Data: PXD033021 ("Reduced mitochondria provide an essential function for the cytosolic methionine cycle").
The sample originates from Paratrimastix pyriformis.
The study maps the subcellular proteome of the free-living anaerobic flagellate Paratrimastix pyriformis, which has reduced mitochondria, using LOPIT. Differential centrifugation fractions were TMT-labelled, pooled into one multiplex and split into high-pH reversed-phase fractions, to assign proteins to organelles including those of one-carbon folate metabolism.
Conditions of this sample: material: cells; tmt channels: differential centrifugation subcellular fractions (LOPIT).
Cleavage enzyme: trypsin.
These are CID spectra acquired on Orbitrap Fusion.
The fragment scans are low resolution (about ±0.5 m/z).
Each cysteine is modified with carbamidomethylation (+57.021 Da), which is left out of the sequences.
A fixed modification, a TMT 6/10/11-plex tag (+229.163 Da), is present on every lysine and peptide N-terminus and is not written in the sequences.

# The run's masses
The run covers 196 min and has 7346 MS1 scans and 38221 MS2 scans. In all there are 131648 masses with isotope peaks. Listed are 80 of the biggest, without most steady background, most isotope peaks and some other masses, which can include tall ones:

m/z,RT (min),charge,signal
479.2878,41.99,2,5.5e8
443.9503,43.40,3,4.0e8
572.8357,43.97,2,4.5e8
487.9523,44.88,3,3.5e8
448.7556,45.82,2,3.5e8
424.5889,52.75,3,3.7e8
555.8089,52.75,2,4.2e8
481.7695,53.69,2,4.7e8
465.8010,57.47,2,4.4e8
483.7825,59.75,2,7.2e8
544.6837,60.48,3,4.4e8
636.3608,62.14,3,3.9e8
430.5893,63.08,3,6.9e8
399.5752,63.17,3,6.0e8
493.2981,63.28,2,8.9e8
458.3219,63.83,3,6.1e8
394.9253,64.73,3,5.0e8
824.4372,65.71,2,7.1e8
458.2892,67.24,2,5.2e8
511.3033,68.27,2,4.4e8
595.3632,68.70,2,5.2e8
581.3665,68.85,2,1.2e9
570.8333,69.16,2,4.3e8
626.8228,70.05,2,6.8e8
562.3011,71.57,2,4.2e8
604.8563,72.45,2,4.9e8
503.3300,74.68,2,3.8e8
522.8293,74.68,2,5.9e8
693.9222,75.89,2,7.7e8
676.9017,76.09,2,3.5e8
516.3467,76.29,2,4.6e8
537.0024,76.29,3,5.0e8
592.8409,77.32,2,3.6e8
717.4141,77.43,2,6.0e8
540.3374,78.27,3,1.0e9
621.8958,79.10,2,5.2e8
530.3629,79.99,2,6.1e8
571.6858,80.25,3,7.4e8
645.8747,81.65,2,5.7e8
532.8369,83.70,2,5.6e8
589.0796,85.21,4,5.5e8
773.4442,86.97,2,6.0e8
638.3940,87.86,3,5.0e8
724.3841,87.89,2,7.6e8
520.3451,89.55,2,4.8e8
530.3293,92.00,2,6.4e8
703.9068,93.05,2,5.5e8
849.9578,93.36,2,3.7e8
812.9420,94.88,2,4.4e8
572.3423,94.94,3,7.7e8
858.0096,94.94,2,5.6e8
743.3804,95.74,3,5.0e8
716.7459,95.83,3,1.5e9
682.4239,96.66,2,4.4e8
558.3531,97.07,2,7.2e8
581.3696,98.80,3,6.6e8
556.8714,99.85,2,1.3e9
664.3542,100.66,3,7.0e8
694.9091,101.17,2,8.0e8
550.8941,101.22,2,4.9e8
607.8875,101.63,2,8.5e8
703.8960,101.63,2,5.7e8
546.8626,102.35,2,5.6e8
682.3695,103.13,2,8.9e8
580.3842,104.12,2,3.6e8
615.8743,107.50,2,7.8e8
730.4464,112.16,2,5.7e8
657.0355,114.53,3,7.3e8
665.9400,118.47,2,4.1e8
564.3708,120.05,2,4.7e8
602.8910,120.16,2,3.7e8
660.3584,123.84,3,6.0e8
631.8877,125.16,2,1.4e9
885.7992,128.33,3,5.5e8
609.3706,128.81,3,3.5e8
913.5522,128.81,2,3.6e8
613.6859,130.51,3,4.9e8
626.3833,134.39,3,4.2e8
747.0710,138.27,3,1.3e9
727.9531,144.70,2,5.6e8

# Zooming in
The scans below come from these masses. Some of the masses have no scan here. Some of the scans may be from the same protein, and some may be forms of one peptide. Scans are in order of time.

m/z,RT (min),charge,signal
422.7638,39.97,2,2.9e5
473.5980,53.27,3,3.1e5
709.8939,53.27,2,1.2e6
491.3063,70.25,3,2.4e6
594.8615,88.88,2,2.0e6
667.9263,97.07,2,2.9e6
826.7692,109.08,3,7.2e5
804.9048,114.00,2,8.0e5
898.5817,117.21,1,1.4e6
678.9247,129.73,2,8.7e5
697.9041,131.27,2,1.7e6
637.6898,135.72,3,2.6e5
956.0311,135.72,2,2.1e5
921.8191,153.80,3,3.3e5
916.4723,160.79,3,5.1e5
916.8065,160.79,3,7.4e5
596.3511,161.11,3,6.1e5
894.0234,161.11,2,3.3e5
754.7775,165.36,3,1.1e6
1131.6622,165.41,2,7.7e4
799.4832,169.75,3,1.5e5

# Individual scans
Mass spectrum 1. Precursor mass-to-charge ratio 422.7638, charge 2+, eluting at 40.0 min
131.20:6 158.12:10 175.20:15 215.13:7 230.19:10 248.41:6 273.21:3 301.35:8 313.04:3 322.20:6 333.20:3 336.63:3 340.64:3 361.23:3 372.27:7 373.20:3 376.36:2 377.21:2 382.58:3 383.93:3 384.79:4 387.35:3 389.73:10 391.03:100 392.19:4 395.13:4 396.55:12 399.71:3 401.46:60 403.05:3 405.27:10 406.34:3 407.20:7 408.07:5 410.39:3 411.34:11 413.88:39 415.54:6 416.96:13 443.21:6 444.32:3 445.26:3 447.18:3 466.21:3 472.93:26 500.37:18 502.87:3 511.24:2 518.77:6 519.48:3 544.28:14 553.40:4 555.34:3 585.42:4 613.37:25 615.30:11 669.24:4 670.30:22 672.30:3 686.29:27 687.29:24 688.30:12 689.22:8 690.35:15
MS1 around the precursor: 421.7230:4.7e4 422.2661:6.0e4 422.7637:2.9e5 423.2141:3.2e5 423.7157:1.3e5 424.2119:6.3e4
Peptide call: AAAGLGR [80%]
From: DNA double-strand break repair Rad50 ATPase (PAPYR_5885, A0ABQ8UKV2), if the peptide is right
Peaks accounted for: 158.12 y(1)-NH3; 175.20 y(1); 215.13 y(2)-NH3; 273.21 a(1); 301.35 b(1); 372.27 b(2); 413.88 parent-H2O++; 443.21 b(3); 500.37 b(4); 544.28 y(6); 613.37 b(5); 670.30 b(6)

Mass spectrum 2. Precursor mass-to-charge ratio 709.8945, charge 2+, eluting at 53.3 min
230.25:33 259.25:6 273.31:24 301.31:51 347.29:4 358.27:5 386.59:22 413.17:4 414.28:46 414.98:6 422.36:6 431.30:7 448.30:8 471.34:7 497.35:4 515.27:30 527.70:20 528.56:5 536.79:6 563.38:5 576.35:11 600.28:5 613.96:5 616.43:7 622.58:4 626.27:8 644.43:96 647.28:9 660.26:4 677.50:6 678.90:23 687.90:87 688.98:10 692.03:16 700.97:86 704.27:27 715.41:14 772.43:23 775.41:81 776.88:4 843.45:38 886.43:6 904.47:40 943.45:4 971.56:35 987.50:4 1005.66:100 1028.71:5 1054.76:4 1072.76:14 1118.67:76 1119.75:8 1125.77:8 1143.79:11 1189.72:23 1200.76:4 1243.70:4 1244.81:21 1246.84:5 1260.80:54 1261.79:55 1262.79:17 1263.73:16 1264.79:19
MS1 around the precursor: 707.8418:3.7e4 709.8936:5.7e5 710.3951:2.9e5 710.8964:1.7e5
Peptide call: ALTEAGAQTATR [99%]
From: DNA double-strand break repair Rad50 ATPase (PAPYR_5885, A0ABQ8UKV2)
Peaks accounted for: 259.25 y(2)-NH3; 273.31 a(1); 301.31 b(1); 347.29 y(3); 414.28 b(2); 431.30 y(4)-NH3; 448.30 y(4); 497.35 b(3)-H2O; 515.27 b(3); 576.35 y(5); 616.43 a(4); 626.27 b(4)-H2O; 644.43 b(4); 647.28 y(6); 700.97 parent-H2O++; 704.27 y(7); 715.41 b(5); 772.43 b(6); 775.41 y(8); 843.45 b(7); 886.43 y(9)-H2O; 904.47 y(9); 971.56 b(8); 987.50 y(10)-H2O; 1005.66 y(10); 1072.76 b(9); 1118.67 y(11); 1119.75 y(11) isotope; 1125.77 b(10)-H2O; 1143.79 b(10); 1244.81 b(11)

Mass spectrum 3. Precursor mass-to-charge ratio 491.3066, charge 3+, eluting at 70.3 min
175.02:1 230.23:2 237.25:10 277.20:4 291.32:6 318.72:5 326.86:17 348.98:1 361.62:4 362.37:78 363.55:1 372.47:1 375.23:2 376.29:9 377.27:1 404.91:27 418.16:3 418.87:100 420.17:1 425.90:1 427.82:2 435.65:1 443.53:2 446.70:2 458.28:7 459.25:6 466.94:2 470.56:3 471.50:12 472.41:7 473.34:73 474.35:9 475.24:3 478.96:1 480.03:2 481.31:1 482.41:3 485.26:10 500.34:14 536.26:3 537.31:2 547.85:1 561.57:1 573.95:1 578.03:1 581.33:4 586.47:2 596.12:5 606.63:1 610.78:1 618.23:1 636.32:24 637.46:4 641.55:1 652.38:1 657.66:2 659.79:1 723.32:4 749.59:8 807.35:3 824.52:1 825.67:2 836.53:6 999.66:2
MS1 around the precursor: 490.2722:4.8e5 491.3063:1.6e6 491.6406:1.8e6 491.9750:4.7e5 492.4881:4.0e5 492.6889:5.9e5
Peptide call: LTHAAIYPK [99%]
From: DNA double-strand break repair Rad50 ATPase (PAPYR_5885, A0ABQ8UKV2)
Peaks accounted for: 237.25 y(2)++; 291.32 b(3)++; 318.72 y(3)++; 326.86 b(4)++; 362.37 b(5)++; 376.29 y(1); 377.27 y(1) isotope; 418.87 b(6)++; 473.34 y(2); 474.35 y(2) isotope; 485.26 parent-H2O+++; 500.34 b(7)++; 581.33 b(3); 636.32 y(3); 637.46 y(3) isotope; 723.32 b(5); 749.59 y(4); 836.53 b(6); 999.66 b(7)

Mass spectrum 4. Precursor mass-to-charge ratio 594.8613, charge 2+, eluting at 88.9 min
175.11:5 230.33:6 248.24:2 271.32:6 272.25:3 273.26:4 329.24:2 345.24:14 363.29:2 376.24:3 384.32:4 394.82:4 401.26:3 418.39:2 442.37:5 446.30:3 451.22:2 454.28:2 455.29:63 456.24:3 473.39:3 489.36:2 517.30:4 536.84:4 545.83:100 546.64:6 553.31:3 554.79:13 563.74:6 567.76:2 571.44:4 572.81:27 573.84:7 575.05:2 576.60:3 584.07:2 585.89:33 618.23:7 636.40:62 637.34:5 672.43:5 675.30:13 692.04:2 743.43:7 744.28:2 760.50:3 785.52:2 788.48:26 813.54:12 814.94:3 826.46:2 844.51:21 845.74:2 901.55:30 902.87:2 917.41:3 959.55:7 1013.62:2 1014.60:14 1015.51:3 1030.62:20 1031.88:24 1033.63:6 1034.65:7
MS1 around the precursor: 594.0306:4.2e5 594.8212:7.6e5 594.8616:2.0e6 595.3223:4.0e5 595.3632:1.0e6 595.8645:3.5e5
Peptide call: DTATGLLLR [99%]
From: DNA double-strand break repair Rad50 ATPase (PAPYR_5885, A0ABQ8UKV2)
Peaks accounted for: 175.11 y(1); 345.24 b(1); 384.32 y(3)-NH3; 401.26 y(3); 418.39 a(2); 446.30 b(2); 517.30 b(3); 571.44 y(5); 585.89 parent-H2O++; 618.23 b(4); 672.43 y(6); 675.30 b(5); 743.43 y(7); 744.28 y(7) isotope; 788.48 b(6); 826.46 y(8)-H2O; 844.51 y(8); 901.55 b(7); 1014.60 b(8); 1015.51 b(8) isotope

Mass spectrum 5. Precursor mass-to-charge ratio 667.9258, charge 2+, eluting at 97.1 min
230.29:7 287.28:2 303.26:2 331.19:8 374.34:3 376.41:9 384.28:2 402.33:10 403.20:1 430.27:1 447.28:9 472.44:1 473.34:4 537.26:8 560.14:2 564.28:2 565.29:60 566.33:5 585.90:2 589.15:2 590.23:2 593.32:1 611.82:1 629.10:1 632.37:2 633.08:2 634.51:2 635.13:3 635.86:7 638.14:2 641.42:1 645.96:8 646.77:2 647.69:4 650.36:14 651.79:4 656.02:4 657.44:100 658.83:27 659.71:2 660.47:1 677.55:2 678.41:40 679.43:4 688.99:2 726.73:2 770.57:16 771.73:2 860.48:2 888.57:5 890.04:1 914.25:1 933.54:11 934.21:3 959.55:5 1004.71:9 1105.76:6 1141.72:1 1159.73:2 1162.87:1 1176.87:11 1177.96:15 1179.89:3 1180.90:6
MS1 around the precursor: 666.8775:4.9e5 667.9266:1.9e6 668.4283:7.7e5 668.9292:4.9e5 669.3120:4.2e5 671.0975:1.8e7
Peptide call: TAYIPLAK [99%]
From: DNA double-strand break repair Rad50 ATPase (PAPYR_5885, A0ABQ8UKV2)
Peaks accounted for: 331.19 b(1); 374.34 a(2); 376.41 y(1); 402.33 b(2); 403.20 b(2) isotope; 447.28 y(2); 537.26 a(3); 565.29 b(3); 566.33 b(3) isotope; 650.36 a(4); 657.44 y(4); 658.83 parent-H2O++; 678.41 b(4); 679.43 b(4) isotope; 770.57 y(5); 771.73 y(5) isotope; 888.57 b(6); 933.54 y(6); 959.55 b(7); 1004.71 y(7)

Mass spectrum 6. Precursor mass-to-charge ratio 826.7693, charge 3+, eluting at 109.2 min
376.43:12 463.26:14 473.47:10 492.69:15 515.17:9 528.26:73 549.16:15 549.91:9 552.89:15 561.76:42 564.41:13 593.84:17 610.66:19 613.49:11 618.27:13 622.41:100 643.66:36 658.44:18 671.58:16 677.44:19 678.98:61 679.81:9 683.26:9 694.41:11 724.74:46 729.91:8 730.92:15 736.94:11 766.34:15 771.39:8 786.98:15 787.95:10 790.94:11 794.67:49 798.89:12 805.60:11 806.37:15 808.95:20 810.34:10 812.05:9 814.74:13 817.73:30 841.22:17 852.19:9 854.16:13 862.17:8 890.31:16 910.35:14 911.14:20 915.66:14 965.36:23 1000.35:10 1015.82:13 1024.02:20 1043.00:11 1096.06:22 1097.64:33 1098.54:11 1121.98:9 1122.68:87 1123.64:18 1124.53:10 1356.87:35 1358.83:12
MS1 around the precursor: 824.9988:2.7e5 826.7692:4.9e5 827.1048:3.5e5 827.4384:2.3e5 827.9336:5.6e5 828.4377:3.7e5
Peptide call: ALANAAENAMGLPSSDTATSK [90%]
From: DNA double-strand break repair Rad50 ATPase (PAPYR_5885, A0ABQ8UKV2)
Peaks accounted for: 376.43 y(1); 463.26 y(2); 528.26 b(9)++; 561.76 y(9)++; 564.41 y(3); 593.84 b(10)++; 613.49 b(11)-H2O++; 618.27 y(10)++ or y(4)-NH3; 622.41 b(11)++; 678.98 b(12)++; 814.74 b(15)++; 1122.68 y(9); 1123.64 y(9) isotope; 1356.87 b(12)

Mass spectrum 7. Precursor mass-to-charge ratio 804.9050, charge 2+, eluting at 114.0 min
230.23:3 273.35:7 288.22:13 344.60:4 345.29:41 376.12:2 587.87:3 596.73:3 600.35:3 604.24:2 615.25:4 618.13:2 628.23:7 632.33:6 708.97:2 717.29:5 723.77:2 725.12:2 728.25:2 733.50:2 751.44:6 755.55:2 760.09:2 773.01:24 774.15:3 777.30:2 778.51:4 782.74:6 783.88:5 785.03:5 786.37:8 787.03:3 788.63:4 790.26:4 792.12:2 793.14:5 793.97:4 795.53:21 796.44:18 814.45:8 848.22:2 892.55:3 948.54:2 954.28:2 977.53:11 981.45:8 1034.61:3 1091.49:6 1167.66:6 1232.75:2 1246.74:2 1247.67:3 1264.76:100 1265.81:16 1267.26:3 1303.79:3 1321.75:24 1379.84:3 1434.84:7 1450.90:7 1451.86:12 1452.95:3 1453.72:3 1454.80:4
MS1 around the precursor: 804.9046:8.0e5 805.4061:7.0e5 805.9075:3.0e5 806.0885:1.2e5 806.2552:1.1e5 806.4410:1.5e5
Peptide call: DPWWYNTELR [99%]
From: DNA double-strand break repair Rad50 ATPase (PAPYR_5885, A0ABQ8UKV2)
Peaks accounted for: 288.22 y(2); 345.29 b(1); 600.35 a(3); 628.23 b(3); 632.33 y(5); 778.51 y(6)-NH3; 786.37 a(4); 795.53 y(6); 814.45 b(4); 977.53 b(5); 981.45 y(7); 1091.49 b(6); 1167.66 y(8); 1246.74 y(9)-H2O; 1247.67 y(9)-NH3; 1264.76 y(9); 1265.81 y(9) isotope; 1303.79 b(8)-H2O; 1321.75 b(8); 1434.84 b(9)

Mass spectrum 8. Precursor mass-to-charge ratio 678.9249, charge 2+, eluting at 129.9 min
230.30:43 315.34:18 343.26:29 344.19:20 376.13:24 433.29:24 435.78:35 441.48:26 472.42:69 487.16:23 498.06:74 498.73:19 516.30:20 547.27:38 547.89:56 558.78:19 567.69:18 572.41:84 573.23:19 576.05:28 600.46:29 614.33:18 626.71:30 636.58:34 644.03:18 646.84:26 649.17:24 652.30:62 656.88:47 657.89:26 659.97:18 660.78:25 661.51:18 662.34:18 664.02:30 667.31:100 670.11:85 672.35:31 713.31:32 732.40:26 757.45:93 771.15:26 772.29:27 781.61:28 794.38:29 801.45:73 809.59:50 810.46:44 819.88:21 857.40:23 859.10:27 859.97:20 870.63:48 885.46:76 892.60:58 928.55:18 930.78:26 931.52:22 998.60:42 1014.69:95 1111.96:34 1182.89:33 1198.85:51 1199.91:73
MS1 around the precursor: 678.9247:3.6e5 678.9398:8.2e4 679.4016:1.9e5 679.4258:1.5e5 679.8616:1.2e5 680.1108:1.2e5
Peptide call: LETALLQLAR [99%]
From: DNA double-strand break repair Rad50 ATPase (PAPYR_5885, A0ABQ8UKV2)
Peaks accounted for: 315.34 a(1); 343.26 b(1); 472.42 b(2); 487.16 y(4); 600.46 y(5); 670.11 parent-H2O++; 713.31 y(6); 757.45 b(5); 870.63 b(6); 885.46 y(8); 998.60 b(7); 1014.69 y(9); 1111.96 b(8); 1182.89 b(9)

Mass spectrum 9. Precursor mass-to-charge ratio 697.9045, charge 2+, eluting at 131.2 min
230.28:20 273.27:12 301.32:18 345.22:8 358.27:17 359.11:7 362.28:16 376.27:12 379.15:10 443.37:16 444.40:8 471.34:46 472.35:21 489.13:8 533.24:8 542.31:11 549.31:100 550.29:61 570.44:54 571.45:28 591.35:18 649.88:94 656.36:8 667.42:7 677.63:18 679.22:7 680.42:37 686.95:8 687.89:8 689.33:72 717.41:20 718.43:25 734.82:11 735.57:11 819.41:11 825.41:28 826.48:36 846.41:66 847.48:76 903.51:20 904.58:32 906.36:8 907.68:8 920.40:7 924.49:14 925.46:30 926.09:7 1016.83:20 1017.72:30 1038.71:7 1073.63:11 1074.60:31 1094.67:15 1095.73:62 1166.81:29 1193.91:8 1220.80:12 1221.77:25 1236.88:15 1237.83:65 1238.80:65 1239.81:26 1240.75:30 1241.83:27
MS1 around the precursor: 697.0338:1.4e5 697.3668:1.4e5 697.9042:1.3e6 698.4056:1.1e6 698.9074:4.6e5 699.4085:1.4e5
Peptide call: AGLVFEGLGFR [99%]
From: DNA double-strand break repair Rad50 ATPase (PAPYR_5885, A0ABQ8UKV2)
Peaks accounted for: 273.27 a(1); 301.32 b(1); 358.27 b(2); 379.15 y(3); 443.37 a(3); 471.34 b(3); 542.31 a(4); 549.31 y(5); 570.44 b(4); 571.45 b(4) isotope; 689.33 parent-H2O++; 717.41 b(5); 825.41 y(7); 846.41 b(6); 903.51 b(7); 924.49 y(8); 1073.63 b(9); 1094.67 y(10); 1220.80 b(10)

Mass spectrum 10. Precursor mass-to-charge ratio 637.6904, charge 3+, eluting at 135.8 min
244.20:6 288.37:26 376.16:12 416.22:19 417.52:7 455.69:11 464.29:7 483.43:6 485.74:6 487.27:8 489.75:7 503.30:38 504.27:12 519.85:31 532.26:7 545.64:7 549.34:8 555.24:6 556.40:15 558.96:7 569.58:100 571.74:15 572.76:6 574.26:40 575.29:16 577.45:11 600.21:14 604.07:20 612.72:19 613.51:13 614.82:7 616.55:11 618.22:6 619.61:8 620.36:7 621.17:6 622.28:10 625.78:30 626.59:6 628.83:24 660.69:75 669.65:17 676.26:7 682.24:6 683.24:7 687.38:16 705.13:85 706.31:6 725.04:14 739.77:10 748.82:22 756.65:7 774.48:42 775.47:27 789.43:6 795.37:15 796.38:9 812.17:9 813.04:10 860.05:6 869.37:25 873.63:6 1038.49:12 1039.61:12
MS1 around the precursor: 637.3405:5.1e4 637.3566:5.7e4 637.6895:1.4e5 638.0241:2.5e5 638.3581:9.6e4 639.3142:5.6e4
Peptide call: LYAFADQVSLASQLR [99%]
From: DNA double-strand break repair Rad50 ATPase (PAPYR_5885, A0ABQ8UKV2)
Peaks accounted for: 416.22 y(3); 503.30 y(4); 504.27 y(4) isotope; 519.85 b(7)++; 549.34 a(3); 558.96 y(10)++; 569.58 b(8)++; 574.26 y(5); 575.29 y(5) isotope; 577.45 b(3); 612.72 b(9)++; 669.65 b(10)++; 687.38 y(6); 705.13 b(11)++; 774.48 y(7); 775.47 y(7) isotope; 795.37 b(5); 796.38 b(5) isotope; 860.05 b(14)-H2O++; 873.63 y(8); 1038.49 b(7)

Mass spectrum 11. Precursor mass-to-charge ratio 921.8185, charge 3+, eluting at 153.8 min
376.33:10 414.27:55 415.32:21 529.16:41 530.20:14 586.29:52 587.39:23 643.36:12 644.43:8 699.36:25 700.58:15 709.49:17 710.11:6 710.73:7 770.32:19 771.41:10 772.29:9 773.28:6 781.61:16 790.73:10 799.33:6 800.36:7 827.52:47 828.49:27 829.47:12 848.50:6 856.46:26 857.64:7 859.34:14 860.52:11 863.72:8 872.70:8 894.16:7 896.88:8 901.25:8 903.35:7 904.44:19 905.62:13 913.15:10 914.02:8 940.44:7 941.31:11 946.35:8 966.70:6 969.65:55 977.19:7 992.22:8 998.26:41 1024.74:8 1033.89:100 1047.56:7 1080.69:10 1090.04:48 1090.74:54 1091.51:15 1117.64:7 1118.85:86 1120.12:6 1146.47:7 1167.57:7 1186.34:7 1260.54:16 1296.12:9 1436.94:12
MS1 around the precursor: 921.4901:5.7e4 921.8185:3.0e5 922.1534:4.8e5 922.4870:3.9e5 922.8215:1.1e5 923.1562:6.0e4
Peptide call: ATGALSESTSSTLSGMLLGAIGDPAAR [99%]
From: DNA double-strand break repair Rad50 ATPase (PAPYR_5885, A0ABQ8UKV2)
Peaks accounted for: 414.27 y(4); 415.32 y(4) isotope; 529.16 y(5); 586.29 y(6); 587.39 y(6) isotope; 643.36 b(5); 699.36 y(7); 709.49 b(13)-H2O++; 770.32 y(8); 771.41 y(8) isotope; 781.61 b(15)-H2O++; 790.73 b(15)++; 827.52 y(9); 828.49 y(9) isotope; 859.34 b(7); 903.35 b(17)-H2O++; 940.44 y(10); 946.35 b(8); 1047.56 b(9); 1080.69 b(21)-H2O++; 1090.04 b(21)++; 1117.64 y(23)++; 1167.57 y(12)-NH3

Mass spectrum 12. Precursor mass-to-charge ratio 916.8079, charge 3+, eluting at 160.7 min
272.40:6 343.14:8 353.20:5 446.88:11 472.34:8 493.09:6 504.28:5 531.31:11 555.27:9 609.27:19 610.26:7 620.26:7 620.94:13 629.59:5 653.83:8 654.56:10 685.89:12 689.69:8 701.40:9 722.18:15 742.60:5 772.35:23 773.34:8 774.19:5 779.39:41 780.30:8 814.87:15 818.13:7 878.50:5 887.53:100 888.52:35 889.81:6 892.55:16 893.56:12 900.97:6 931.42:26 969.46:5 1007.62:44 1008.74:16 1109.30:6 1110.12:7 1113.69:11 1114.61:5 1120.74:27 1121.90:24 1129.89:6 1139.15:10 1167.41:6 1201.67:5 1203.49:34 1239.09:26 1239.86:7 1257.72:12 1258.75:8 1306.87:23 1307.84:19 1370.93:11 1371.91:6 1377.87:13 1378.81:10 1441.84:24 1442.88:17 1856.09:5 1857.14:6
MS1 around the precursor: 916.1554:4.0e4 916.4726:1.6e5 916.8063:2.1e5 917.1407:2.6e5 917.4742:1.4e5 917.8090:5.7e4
Peptide call: WDGIADPESGLAWLDLGLHEAPR as its M+1 isotope [99%]
From: DNA double-strand break repair Rad50 ATPase (PAPYR_5885, A0ABQ8UKV2)
Peaks accounted for: 272.40 y(2); 343.14 y(3); 446.88 y(8)++; 472.34 y(4); 504.28 y(9)++; 531.31 b(2); 609.27 y(5); 610.26 y(5) isotope; 653.83 y(11)++; 685.89 b(11)++; 689.69 y(12)++; 701.40 b(4); 772.35 b(5); 773.34 b(5) isotope; 779.39 y(7); 780.30 y(7) isotope; 814.87 b(13)++; 818.13 y(15)++; 887.53 b(6); 888.52 b(6) isotope; 892.55 y(8); 893.56 y(8) isotope; 931.42 y(17)++; 1007.62 y(9); 1008.74 y(9) isotope; 1109.30 y(21)++; 1113.69 b(8); 1114.61 b(8) isotope; 1120.74 y(10); 1121.90 y(10) isotope; 1129.89 b(19)-H2O++; 1203.49 b(20)++; 1239.09 b(21)++; 1257.72 b(10); 1258.75 b(10) isotope; 1306.87 y(11); 1307.84 y(11) isotope; 1370.93 b(11); 1371.91 b(11) isotope; 1377.87 y(12); 1378.81 y(12) isotope; 1441.84 b(12); 1442.88 b(12) isotope; 1856.09 b(15); 1857.14 b(15) isotope

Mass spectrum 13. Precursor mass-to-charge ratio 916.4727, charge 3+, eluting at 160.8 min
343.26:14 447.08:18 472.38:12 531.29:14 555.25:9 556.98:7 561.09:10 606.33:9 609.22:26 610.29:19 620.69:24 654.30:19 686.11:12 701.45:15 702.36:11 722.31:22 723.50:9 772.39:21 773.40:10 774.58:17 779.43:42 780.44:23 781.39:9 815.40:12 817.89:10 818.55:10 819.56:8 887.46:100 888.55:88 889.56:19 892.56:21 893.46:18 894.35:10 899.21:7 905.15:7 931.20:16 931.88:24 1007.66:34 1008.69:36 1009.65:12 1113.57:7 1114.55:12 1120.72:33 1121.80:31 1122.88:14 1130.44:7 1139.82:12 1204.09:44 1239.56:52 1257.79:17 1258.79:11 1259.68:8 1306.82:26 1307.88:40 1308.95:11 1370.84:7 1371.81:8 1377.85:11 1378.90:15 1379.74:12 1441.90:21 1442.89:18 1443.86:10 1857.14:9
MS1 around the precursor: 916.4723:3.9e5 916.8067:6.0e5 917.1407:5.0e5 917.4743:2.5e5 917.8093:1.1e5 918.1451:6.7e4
Peptide call: WDGIADPESGLAWLDLGLHEAPR [99%]
From: DNA double-strand break repair Rad50 ATPase (PAPYR_5885, A0ABQ8UKV2)
Peaks accounted for: 343.26 y(3); 447.08 y(8)++; 472.38 y(4); 531.29 b(2); 561.09 y(10)++; 609.22 y(5); 654.30 y(11)++; 686.11 b(11)++; 701.45 b(4); 722.31 y(6); 723.50 y(6) isotope; 772.39 b(5); 773.40 b(5) isotope; 774.58 y(14)++; 779.43 y(7); 780.44 y(7) isotope; 817.89 y(15)++; 887.46 b(6); 892.56 y(8); 931.20 y(17)++; 1007.66 y(9); 1113.57 b(8); 1120.72 y(10); 1130.44 b(19)-NH3++; 1239.56 b(10)-H2O; 1257.79 b(10); 1258.79 b(10) isotope; 1306.82 y(11); 1370.84 b(11); 1377.85 y(12); 1441.90 b(12); 1442.89 b(12) isotope

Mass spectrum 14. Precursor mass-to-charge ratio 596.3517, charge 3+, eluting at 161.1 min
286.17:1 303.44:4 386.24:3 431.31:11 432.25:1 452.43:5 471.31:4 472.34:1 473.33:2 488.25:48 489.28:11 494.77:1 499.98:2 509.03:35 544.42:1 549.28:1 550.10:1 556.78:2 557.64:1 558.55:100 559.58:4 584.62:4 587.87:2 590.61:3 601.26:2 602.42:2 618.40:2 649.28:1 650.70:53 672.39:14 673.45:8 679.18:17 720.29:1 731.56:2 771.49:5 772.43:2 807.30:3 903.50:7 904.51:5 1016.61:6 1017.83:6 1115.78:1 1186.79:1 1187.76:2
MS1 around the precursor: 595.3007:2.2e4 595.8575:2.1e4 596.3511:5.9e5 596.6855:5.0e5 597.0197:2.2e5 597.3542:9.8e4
Peptide call: FAGLLDGLVALGQQR [99%]
From: DNA double-strand break repair Rad50 ATPase (PAPYR_5885, A0ABQ8UKV2)
Peaks accounted for: 386.24 y(7)++; 431.31 y(3); 432.25 y(3) isotope; 452.43 b(7)++; 488.25 y(4); 489.28 y(4) isotope; 509.03 b(8)++; 558.55 b(9)++; 590.61 parent-H2O+++; 618.40 b(4); 650.70 b(11)++; 672.39 y(6); 673.45 y(6) isotope; 679.18 b(12)++; 771.49 y(7); 772.43 y(7) isotope; 903.50 b(7); 904.51 b(7) isotope; 1016.61 b(8)

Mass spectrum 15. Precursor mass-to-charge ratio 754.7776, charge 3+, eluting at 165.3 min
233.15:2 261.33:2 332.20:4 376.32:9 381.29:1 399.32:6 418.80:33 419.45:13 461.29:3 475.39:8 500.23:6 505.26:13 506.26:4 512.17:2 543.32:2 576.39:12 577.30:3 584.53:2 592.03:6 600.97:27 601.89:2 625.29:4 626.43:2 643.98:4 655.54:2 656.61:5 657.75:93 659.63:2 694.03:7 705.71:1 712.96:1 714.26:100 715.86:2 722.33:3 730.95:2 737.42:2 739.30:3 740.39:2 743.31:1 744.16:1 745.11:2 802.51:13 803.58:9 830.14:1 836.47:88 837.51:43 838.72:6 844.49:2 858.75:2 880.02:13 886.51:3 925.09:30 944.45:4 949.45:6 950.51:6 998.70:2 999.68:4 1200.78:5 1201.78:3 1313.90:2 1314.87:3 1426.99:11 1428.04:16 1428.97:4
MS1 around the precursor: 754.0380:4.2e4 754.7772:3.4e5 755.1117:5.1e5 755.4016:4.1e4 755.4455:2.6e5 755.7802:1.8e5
Peptide call: LLQAFPVSDLLPYAEK [99%]
From: DNA double-strand break repair Rad50 ATPase (PAPYR_5885, A0ABQ8UKV2)
Peaks accounted for: 376.32 y(1); 418.80 y(5)++; 475.39 y(6)++; 505.26 y(2); 506.26 y(2) isotope; 543.32 b(8)++; 576.39 y(3); 577.30 y(3) isotope; 592.03 b(9)-H2O++; 600.97 b(9)++; 655.54 b(4); 657.75 b(10)++; 714.26 b(11)++; 739.30 y(4); 802.51 b(5); 803.58 b(5) isotope; 836.47 y(5); 837.51 y(5) isotope; 949.45 y(6); 1200.78 b(9); 1201.78 b(9) isotope; 1313.90 b(10); 1426.99 b(11)

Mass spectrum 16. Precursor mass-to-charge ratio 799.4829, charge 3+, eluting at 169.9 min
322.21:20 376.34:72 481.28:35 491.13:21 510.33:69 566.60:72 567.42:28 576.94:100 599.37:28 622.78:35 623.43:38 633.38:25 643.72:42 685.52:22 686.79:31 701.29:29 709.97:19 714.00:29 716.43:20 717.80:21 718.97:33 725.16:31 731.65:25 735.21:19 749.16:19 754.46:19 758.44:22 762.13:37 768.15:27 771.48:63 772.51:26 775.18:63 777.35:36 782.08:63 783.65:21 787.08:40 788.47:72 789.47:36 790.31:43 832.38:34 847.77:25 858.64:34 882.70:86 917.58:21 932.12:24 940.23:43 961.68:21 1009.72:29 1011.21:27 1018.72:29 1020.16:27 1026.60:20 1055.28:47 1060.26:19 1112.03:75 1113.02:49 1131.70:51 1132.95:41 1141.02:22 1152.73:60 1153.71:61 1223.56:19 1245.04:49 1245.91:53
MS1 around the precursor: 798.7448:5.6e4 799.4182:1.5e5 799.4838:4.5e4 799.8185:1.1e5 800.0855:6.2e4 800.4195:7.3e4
Peptide call: GFLDSLVGLLPGQVQPAVK [99%]
From: DNA double-strand break repair Rad50 ATPase (PAPYR_5885, A0ABQ8UKV2)
Peaks accounted for: 322.21 y(4)++; 376.34 y(1); 566.60 b(9)++; 576.94 y(9)++; 622.78 b(10)++; 633.38 y(10)++; 754.46 y(5)-NH3; 768.15 y(13)++; 771.48 y(5); 772.51 y(5) isotope; 961.68 b(7) or b(17)++; 1011.21 b(18)++; 1018.72 b(8); 1131.70 b(9); 1152.73 y(9)

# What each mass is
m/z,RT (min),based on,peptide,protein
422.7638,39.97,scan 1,AAAGLGR (uncertain),"DNA double-strand break repair Rad50 ATPase (A0ABQ8UKV2), if the peptide is right"
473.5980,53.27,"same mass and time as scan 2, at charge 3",ALTEAGAQTATR,DNA double-strand break repair Rad50 ATPase (A0ABQ8UKV2)
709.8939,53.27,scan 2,ALTEAGAQTATR,DNA double-strand break repair Rad50 ATPase (A0ABQ8UKV2)
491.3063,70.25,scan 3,LTHAAIYPK,DNA double-strand break repair Rad50 ATPase (A0ABQ8UKV2)
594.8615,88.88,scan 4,DTATGLLLR,DNA double-strand break repair Rad50 ATPase (A0ABQ8UKV2)
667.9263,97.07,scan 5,TAYIPLAK,DNA double-strand break repair Rad50 ATPase (A0ABQ8UKV2)
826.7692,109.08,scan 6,ALANAAENAMGLPSSDTATSK,DNA double-strand break repair Rad50 ATPase (A0ABQ8UKV2)
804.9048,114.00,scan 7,DPWWYNTELR,DNA double-strand break repair Rad50 ATPase (A0ABQ8UKV2)
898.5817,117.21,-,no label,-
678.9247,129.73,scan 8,LETALLQLAR,DNA double-strand break repair Rad50 ATPase (A0ABQ8UKV2)
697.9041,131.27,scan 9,AGLVFEGLGFR,DNA double-strand break repair Rad50 ATPase (A0ABQ8UKV2)
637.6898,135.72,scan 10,LYAFADQVSLASQLR,DNA double-strand break repair Rad50 ATPase (A0ABQ8UKV2)
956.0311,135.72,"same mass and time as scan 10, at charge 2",LYAFADQVSLASQLR,DNA double-strand break repair Rad50 ATPase (A0ABQ8UKV2)
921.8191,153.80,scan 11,ATGALSESTSSTLSGMLLGAIGDPAAR,DNA double-strand break repair Rad50 ATPase (A0ABQ8UKV2)
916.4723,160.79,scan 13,WDGIADPESGLAWLDLGLHEAPR,DNA double-strand break repair Rad50 ATPase (A0ABQ8UKV2)
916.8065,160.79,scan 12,WDGIADPESGLAWLDLGLHEAPR as its M+1 isotope,DNA double-strand break repair Rad50 ATPase (A0ABQ8UKV2)
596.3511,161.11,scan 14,FAGLLDGLVALGQQR,DNA double-strand break repair Rad50 ATPase (A0ABQ8UKV2)
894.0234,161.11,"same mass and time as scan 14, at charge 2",FAGLLDGLVALGQQR,DNA double-strand break repair Rad50 ATPase (A0ABQ8UKV2)
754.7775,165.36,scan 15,LLQAFPVSDLLPYAEK,DNA double-strand break repair Rad50 ATPase (A0ABQ8UKV2)
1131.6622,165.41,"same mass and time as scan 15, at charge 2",LLQAFPVSDLLPYAEK,DNA double-strand break repair Rad50 ATPase (A0ABQ8UKV2)
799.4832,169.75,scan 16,GFLDSLVGLLPGQVQPAVK,DNA double-strand break repair Rad50 ATPase (A0ABQ8UKV2)

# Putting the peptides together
- Scans 2, 3, 4, 5, 6, 7, 8, 9, 10, 11, 12, 13, 14, 15 and 16: 14 peptides of DNA double-strand break repair Rad50 ATPase (PAPYR_5885, A0ABQ8UKV2). These scans cover residues 775-783, 2161-2175, 2981-2999, 3053-3079, 3148-3156, 3341-3355, 3363-3372, 3499-3510, 4938-4945, 5399-5419, 5960-5975, 7625-7634, 8434-8456 and 9153-9163 of its 12595 residues. Scan 1 may belong here too.